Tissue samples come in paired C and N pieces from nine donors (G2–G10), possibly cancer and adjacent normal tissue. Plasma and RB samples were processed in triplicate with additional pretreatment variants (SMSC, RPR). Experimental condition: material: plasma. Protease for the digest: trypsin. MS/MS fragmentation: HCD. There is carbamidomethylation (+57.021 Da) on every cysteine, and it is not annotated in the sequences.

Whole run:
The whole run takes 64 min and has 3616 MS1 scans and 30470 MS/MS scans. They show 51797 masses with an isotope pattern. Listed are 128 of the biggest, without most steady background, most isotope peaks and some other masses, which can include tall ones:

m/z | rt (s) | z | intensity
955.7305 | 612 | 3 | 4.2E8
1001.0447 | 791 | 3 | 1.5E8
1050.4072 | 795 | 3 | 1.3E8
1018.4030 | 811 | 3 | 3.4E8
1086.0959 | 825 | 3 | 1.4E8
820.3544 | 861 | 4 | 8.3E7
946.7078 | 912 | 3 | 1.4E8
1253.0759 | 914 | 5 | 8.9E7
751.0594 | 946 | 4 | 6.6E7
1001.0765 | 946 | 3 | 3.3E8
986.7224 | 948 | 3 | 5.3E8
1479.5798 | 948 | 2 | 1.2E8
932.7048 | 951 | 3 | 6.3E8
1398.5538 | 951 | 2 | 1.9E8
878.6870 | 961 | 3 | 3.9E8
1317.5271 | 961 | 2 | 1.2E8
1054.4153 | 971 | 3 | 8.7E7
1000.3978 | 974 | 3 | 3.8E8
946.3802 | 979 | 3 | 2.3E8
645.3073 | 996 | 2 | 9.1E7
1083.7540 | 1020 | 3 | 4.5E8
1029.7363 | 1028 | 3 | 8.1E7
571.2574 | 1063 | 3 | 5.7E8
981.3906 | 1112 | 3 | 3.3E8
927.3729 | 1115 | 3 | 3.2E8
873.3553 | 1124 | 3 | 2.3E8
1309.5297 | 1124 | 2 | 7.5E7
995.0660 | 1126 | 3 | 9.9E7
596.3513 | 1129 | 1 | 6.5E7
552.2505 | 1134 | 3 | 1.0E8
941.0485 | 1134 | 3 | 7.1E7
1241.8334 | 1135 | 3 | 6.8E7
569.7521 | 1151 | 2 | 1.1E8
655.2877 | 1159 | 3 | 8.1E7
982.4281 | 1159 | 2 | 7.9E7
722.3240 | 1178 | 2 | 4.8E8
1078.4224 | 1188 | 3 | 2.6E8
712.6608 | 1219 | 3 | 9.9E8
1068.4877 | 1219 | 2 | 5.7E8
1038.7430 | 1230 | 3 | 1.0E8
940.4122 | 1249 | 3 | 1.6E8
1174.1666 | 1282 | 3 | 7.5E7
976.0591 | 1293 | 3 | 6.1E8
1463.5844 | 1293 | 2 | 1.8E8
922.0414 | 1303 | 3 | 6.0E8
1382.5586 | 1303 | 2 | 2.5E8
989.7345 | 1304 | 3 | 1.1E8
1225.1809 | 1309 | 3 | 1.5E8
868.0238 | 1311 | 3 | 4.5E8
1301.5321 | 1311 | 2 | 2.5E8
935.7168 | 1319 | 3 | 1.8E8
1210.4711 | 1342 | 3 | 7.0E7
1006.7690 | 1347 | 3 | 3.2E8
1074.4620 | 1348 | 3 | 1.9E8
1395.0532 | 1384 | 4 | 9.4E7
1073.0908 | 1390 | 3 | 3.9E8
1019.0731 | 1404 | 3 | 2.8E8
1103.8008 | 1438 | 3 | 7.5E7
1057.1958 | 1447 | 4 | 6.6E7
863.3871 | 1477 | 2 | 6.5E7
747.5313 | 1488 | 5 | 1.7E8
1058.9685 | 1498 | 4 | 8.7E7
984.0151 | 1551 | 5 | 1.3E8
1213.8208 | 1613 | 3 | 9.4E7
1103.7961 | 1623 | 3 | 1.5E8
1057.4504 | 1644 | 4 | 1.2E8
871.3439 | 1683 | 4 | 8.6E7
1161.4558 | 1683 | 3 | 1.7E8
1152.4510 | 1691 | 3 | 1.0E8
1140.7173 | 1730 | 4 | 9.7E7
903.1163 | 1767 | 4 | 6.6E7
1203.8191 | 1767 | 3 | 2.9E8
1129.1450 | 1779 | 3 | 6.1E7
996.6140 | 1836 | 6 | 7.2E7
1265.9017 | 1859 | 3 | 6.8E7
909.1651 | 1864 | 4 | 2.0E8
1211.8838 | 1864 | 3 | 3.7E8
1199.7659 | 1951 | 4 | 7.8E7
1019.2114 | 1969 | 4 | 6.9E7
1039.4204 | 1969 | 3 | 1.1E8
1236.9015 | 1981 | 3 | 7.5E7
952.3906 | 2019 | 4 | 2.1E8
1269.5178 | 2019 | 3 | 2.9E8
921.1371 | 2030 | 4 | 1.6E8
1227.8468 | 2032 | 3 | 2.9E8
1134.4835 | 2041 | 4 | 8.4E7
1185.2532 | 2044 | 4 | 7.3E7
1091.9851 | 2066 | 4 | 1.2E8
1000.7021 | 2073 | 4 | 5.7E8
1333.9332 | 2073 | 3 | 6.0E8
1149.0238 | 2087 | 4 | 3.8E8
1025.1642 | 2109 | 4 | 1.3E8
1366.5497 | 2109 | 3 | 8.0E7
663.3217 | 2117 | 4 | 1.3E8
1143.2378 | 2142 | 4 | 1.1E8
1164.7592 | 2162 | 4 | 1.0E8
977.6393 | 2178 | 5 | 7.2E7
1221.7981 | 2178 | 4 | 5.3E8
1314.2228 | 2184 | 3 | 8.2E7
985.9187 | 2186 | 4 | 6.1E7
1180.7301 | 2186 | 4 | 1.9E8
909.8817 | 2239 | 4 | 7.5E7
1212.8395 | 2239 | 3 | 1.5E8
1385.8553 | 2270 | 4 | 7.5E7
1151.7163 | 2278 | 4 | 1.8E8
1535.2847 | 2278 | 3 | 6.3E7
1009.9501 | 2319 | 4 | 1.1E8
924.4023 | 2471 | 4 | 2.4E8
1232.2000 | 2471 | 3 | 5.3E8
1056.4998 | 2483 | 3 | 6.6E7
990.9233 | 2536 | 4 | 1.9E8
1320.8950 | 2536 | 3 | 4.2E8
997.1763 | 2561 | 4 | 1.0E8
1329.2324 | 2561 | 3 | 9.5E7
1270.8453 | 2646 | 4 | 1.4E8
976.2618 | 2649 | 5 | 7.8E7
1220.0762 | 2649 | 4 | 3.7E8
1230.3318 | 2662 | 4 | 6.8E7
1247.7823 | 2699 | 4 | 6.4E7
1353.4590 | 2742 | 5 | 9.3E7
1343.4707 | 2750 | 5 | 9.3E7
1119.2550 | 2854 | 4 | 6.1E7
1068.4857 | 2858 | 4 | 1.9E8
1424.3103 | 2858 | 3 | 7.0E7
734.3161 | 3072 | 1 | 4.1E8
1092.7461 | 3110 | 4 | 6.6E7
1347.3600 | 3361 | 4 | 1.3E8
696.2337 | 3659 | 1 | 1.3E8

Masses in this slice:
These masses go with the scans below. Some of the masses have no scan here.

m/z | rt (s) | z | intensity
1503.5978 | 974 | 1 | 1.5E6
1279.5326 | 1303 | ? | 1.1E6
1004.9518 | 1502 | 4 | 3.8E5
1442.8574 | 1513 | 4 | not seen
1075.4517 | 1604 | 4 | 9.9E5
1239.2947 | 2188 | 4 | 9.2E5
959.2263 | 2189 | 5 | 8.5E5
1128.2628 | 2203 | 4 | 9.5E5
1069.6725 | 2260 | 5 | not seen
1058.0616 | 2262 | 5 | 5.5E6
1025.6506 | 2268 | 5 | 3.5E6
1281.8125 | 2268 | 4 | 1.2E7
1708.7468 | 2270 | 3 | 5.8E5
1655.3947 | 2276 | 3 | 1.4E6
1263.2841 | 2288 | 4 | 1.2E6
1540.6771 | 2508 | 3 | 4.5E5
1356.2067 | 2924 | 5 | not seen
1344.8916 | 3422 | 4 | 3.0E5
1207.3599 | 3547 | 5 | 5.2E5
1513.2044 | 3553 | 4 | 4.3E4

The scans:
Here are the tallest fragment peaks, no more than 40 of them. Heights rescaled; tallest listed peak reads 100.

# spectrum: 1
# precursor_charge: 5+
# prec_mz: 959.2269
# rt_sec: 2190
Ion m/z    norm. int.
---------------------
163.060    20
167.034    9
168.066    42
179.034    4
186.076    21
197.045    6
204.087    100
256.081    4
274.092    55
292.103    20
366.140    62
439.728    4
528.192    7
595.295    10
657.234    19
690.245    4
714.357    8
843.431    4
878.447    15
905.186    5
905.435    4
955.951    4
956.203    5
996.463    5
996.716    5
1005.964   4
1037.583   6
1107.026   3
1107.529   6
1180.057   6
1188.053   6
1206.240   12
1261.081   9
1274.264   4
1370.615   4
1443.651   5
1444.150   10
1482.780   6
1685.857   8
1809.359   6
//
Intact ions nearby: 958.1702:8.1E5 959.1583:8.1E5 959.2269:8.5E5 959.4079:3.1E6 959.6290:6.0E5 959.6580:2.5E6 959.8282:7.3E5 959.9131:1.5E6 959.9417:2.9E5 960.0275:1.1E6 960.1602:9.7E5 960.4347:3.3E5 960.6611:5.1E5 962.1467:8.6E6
Marked peaks: none made
Peptide candidates: not identified

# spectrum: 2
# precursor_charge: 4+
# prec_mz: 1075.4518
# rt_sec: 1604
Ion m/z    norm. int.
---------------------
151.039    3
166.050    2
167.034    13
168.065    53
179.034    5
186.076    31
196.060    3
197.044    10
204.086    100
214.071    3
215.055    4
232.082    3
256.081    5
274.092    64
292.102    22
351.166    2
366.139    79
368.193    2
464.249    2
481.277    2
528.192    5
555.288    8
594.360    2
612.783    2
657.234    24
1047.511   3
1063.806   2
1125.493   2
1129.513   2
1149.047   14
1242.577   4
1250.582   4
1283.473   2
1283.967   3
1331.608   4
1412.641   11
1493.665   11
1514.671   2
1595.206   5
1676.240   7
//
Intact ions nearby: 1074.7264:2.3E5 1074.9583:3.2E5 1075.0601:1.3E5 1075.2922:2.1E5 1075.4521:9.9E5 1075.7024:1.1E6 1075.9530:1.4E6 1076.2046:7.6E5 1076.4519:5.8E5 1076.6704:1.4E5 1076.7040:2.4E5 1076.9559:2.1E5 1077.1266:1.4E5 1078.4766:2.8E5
Marked peaks:
* 555.29 = y5
* 1129.51 = y11
* 368.19 = b4
* 481.28 = b5
* 594.36 = b6
* 351.17 = b4-NH3
* 464.25 = b5-NH3
* 168.07 = oxonium HexNAc-2H2O
* 186.08 = oxonium HexNAc-H2O
* 204.09 = oxonium HexNAc
* 274.09 = oxonium NeuAc-H2O
* 292.10 = oxonium NeuAc
* 366.14 = oxonium HexHexNAc
* 528.19 = oxonium Hex2HexNAc
* 657.23 = oxonium HexHexNAcNeuAc
* 1047.51 = Y0++
* 1149.05 = Y1++
* 1250.58 = Y2++
* 1331.61 = Y3++
* 1412.64 = Y4++
* 1493.67 = Y5++
Peptide candidates: {"NPVGLIGAEN[+2204.7724]ATGETDPSHSK": "90%"}

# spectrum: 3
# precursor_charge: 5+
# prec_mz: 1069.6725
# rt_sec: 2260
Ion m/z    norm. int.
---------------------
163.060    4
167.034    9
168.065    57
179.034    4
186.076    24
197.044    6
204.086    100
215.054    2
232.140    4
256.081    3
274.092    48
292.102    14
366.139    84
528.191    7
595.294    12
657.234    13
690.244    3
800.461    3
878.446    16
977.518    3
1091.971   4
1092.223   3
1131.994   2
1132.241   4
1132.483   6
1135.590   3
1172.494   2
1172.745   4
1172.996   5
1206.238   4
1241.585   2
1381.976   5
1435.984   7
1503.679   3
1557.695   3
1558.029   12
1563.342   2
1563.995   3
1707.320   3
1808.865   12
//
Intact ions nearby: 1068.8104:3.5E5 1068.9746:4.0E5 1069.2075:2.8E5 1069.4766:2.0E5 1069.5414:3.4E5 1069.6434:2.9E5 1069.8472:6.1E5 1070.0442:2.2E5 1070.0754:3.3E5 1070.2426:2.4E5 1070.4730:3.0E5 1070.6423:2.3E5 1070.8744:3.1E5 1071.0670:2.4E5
Marked peaks: none made
Peptide candidates: no reliable match

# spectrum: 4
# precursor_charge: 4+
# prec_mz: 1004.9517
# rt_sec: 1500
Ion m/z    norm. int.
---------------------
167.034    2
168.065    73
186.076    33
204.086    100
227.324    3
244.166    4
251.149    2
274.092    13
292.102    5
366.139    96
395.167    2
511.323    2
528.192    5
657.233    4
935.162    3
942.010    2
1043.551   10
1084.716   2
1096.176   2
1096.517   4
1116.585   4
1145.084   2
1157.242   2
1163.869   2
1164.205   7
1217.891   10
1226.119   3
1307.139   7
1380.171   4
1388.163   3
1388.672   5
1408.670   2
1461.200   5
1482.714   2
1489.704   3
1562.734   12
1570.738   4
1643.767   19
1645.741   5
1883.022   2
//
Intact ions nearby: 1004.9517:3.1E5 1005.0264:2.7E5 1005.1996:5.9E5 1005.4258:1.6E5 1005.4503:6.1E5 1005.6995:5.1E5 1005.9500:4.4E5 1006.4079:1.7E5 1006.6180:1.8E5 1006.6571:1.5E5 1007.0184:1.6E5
Marked peaks: none made
Peptide candidates: unknown

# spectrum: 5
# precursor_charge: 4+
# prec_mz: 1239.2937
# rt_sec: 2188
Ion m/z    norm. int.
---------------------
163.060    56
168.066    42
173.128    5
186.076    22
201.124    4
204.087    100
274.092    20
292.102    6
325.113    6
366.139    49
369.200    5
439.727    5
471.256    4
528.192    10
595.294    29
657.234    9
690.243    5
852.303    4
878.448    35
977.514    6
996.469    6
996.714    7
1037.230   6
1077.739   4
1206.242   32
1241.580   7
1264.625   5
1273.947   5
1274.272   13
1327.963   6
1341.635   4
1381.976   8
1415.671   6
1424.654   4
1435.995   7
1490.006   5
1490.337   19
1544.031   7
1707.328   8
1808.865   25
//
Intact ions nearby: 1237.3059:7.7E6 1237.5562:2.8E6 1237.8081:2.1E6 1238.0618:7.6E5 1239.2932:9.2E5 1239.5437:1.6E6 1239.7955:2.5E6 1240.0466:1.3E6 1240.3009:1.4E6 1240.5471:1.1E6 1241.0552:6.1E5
Marked peaks:
* 369.20 = y3
* 595.29 = y5
* 878.45 = y8
* 439.73 = y8++
* 977.51 = y9
* 1264.63 = y12
* 1424.65 = y13
* 1241.58 = y23++
* 1341.64 = y25++
* 201.12 = b2
* 471.26 = b5
* 173.13 = a2
* 168.07 = oxonium HexNAc-2H2O
* 186.08 = oxonium HexNAc-H2O
* 204.09 = oxonium HexNAc
* 366.14 = oxonium HexHexNAc
* 528.19 = oxonium Hex2HexNAc
* 1206.24 = Y1+++
* 1381.98 = Y4+++
* 1436.00 = Y5+++
* 1707.33 = Y0++
* 1808.87 = Y1++
Peptide candidates: {"SLGNVNFTVSAEALESQELCGTEVPSVPEHGR with an N-glycan of about 1541 Da, composition not settled": "90%"}

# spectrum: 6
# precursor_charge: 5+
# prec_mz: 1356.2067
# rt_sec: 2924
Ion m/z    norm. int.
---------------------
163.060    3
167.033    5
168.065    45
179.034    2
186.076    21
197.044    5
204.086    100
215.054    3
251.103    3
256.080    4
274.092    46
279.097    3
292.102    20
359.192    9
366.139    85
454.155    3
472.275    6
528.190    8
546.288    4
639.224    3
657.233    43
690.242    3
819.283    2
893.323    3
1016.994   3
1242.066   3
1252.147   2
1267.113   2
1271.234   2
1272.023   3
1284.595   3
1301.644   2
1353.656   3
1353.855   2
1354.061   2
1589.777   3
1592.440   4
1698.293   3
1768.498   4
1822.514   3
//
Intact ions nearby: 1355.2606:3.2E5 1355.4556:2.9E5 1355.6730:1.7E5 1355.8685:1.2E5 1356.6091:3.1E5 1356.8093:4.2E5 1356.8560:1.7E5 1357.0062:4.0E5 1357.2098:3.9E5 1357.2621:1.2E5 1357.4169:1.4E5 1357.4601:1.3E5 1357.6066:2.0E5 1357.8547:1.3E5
Marked peaks: none made
Peptide candidates: not identified

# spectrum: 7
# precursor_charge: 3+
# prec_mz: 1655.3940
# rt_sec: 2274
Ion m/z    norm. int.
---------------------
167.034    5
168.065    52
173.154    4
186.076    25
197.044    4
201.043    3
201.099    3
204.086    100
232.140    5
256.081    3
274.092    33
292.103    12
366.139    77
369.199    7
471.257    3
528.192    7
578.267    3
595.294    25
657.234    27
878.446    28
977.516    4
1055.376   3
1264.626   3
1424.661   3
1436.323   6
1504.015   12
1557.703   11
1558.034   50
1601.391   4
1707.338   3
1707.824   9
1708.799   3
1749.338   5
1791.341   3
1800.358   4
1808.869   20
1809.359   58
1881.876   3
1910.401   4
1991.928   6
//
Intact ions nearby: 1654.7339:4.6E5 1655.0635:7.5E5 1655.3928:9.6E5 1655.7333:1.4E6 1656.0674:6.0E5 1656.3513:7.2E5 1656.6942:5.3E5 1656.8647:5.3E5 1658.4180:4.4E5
Marked peaks:
* 232.14 = y2
* 369.20 = y3
* 595.29 = y5
* 878.45 = y8
* 977.52 = y9
* 1264.63 = y12
* 1424.66 = y13
* 1881.88 = y17
* 471.26 = b5
* 578.27 = y5-NH3
* 168.07 = oxonium HexNAc-2H2O
* 186.08 = oxonium HexNAc-H2O
* 204.09 = oxonium HexNAc
* 366.14 = oxonium HexHexNAc
* 528.19 = oxonium Hex2HexNAc
* 1808.87 = Y1++
* 1910.40 = Y2++
* 1809.36 = Y1++ M+1
Peptide candidates: {"SLGNVNFTVSAEALESQELCGTEVPSVPEHGR with an N-glycan of about 1550 Da, composition not settled, taking the precursor as the M+1 isotope peak": "90%"}

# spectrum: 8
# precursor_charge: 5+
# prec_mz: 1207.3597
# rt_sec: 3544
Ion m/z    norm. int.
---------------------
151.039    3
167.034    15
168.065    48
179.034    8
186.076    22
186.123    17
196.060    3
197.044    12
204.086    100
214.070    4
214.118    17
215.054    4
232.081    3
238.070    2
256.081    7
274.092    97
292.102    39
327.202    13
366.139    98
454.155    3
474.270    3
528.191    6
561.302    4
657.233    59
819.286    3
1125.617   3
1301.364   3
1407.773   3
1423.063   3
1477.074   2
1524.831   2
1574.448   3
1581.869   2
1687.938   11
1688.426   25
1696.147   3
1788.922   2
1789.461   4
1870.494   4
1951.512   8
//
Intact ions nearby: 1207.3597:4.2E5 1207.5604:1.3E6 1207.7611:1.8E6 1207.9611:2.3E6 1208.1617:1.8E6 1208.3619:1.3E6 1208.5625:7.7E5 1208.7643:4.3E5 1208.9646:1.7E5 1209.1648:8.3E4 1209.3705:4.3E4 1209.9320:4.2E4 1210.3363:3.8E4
Marked peaks: none made
Peptide candidates: no reliable match

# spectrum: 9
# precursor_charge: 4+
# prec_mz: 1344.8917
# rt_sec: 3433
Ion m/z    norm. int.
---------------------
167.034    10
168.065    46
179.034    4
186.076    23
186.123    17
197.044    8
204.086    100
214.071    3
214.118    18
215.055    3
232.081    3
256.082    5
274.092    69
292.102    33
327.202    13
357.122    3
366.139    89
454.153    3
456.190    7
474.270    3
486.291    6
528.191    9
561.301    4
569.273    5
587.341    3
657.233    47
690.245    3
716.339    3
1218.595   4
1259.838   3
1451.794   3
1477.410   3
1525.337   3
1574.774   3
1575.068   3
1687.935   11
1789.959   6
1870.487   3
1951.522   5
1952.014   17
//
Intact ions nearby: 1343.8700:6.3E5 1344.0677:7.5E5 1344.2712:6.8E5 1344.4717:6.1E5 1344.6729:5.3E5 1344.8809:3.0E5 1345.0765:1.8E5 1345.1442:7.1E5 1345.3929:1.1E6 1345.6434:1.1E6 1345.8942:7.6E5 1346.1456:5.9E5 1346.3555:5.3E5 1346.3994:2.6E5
Marked peaks: none made
Peptide candidates: none found

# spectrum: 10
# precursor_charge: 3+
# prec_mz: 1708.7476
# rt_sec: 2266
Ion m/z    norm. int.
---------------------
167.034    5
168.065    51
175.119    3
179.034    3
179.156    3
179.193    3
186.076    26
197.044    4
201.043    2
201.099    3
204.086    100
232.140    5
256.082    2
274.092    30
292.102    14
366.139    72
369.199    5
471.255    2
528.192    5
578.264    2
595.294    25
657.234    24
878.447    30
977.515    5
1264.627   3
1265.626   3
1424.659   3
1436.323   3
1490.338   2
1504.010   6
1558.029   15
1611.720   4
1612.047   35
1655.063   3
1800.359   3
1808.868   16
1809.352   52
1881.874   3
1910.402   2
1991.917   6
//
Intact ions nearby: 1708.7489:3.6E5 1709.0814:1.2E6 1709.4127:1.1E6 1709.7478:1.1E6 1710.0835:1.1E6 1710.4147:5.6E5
Marked peaks:
* 175.12 = y1
* 232.14 = y2
* 369.20 = y3
* 595.29 = y5
* 878.45 = y8
* 977.52 = y9
* 1264.63 = y12
* 1424.66 = y13
* 1881.87 = y17
* 471.26 = b5
* 578.26 = y5-NH3
* 168.07 = oxonium HexNAc-2H2O
* 186.08 = oxonium HexNAc-H2O
* 204.09 = oxonium HexNAc
* 274.09 = oxonium NeuAc-H2O
* 292.10 = oxonium NeuAc
* 366.14 = oxonium HexHexNAc
* 528.19 = oxonium Hex2HexNAc
* 657.23 = oxonium HexHexNAcNeuAc
* 1808.87 = Y1++
* 1910.40 = Y2++
* 1265.63 = y12 M+1
Peptide candidates: {"SLGNVNFTVSAEALESQELCGTEVPSVPEHGR with an N-glycan of about 1711 Da, composition not settled": "90%"}

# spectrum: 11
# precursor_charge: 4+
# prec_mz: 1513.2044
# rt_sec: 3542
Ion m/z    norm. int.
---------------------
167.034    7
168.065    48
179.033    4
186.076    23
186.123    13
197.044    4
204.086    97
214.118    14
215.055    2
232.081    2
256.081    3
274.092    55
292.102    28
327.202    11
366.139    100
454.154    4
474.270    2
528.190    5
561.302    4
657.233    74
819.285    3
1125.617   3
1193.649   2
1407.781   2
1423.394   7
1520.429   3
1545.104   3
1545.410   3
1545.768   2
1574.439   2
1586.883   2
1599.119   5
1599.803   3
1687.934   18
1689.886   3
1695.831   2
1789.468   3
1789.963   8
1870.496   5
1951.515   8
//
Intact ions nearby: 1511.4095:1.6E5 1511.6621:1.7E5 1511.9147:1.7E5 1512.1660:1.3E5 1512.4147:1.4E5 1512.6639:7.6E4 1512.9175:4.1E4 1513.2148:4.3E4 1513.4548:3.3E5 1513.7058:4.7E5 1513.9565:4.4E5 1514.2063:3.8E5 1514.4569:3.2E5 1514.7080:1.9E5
Marked peaks: none made
Peptide candidates: not identified

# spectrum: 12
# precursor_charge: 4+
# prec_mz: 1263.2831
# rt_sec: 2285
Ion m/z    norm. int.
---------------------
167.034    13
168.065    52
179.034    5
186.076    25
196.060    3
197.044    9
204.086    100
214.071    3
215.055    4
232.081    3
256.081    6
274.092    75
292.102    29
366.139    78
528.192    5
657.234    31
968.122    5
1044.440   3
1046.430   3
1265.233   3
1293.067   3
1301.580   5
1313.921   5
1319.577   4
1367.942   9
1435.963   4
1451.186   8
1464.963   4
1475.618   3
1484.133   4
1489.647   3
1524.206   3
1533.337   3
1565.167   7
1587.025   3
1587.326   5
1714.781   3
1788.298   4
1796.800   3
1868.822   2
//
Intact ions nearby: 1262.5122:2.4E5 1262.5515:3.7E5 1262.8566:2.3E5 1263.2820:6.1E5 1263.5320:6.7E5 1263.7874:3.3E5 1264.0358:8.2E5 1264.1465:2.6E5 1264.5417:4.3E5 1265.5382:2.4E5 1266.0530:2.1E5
Marked peaks: none made
Peptide candidates: no reliable match

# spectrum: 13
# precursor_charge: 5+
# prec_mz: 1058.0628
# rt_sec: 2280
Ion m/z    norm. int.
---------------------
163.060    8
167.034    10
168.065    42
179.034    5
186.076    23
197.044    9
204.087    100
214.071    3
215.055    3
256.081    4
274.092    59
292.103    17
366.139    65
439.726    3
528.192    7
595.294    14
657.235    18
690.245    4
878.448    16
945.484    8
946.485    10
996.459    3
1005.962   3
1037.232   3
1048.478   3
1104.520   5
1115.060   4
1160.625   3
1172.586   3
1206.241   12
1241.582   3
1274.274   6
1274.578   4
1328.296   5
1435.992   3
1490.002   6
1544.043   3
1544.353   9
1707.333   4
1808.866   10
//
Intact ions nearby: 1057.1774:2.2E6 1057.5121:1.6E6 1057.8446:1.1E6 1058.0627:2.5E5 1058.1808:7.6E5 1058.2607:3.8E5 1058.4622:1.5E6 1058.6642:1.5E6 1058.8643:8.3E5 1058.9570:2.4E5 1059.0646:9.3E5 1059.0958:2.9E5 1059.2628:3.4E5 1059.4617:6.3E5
Marked peaks: none made
Peptide candidates: none found

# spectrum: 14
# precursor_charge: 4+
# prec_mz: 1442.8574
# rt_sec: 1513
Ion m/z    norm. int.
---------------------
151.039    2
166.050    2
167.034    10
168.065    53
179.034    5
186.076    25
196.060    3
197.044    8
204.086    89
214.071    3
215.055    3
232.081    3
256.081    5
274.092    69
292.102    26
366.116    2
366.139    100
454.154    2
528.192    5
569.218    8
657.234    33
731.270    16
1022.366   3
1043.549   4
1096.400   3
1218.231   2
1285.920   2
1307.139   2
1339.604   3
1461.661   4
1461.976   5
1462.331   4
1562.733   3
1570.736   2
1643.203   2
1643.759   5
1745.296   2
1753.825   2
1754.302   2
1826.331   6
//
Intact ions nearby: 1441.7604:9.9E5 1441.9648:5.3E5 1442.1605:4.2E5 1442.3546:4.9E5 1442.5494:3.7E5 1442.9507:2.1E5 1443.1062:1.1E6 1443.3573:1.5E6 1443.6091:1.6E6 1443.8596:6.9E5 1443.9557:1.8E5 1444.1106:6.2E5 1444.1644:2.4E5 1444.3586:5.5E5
Marked peaks: none made
Peptide candidates: unassigned

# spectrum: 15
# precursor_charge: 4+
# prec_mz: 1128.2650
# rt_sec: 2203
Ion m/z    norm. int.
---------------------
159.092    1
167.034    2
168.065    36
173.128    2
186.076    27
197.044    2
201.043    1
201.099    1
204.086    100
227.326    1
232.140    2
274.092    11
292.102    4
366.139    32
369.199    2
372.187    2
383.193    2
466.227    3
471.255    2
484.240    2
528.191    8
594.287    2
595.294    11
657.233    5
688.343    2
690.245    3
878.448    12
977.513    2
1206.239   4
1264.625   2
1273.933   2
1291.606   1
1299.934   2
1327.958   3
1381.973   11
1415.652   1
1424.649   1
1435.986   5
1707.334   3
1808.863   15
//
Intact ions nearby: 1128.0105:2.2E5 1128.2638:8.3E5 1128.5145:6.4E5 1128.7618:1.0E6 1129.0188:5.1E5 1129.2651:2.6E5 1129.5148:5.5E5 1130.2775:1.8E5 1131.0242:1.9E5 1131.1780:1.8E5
Marked peaks:
* 232.14 = y2
* 369.20 = y3
* 595.29 = y5
* 878.45 = y8
* 977.51 = y9
* 1264.63 = y12
* 1424.65 = y13
* 372.19 = b4
* 471.26 = b5
* 173.13 = a2
* 168.07 = oxonium HexNAc-2H2O
* 186.08 = oxonium HexNAc-H2O
* 204.09 = oxonium HexNAc
* 366.14 = oxonium HexHexNAc
* 528.19 = oxonium Hex2HexNAc
* 1206.24 = Y1+++
* 1273.93 = Y2+++
* 1327.96 = Y3+++
* 1381.97 = Y4+++
* 1435.99 = Y5+++
* 1808.86 = Y1++
Peptide candidates: {"SLGNVNFTVSAEALESQELCGTEVPSVPEHGR plus an N-glycan near 1095 Da; its composition is open, taking the precursor as the M+1 isotope peak": "90%"}

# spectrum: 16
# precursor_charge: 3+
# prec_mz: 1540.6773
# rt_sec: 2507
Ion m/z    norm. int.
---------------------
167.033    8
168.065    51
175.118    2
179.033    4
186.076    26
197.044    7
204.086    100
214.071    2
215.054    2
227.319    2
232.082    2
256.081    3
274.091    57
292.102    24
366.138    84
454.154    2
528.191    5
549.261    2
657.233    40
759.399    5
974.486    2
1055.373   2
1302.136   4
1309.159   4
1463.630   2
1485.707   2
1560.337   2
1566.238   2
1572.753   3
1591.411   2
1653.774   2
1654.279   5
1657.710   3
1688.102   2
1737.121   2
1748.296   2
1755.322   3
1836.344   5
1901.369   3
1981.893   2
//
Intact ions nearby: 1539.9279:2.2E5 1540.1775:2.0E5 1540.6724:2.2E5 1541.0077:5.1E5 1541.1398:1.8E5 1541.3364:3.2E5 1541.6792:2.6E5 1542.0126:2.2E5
Marked peaks: none made
Peptide candidates: unknown

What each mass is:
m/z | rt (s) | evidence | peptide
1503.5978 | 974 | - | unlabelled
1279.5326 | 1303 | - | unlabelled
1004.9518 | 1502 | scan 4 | unlabelled
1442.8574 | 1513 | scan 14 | unlabelled
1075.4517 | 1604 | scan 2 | NPVGLIGAEN[+2204.7724]ATGETDPSHSK
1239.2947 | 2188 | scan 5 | SLGNVNFTVSAEALESQELCGTEVPSVPEHGR with an N-glycan of about 1541 Da, composition not settled
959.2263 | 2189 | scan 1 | unlabelled
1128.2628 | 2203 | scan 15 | SLGNVNFTVSAEALESQELCGTEVPSVPEHGR carrying about 1095 Da of N-glycan of unsettled composition, taking the precursor as the M+1 isotope peak
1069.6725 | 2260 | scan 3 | unlabelled
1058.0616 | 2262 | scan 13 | unlabelled
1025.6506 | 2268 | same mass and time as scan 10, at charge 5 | SLGNVNFTVSAEALESQELCGTEVPSVPEHGR with an N-glycan of about 1711 Da, composition not settled
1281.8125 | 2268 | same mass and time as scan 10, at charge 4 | SLGNVNFTVSAEALESQELCGTEVPSVPEHGR with an N-glycan of about 1711 Da, composition not settled
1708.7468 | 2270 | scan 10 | SLGNVNFTVSAEALESQELCGTEVPSVPEHGR carrying about 1711 Da of N-glycan of unsettled composition
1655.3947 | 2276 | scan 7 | SLGNVNFTVSAEALESQELCGTEVPSVPEHGR, glycosylated (about 1550 Da of glycan, composition uncertain), taking the precursor as the M+1 isotope peak
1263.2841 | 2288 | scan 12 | unlabelled
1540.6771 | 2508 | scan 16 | unlabelled
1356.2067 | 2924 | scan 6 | unlabelled
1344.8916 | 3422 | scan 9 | unlabelled
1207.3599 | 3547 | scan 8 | unlabelled
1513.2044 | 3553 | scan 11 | unlabelled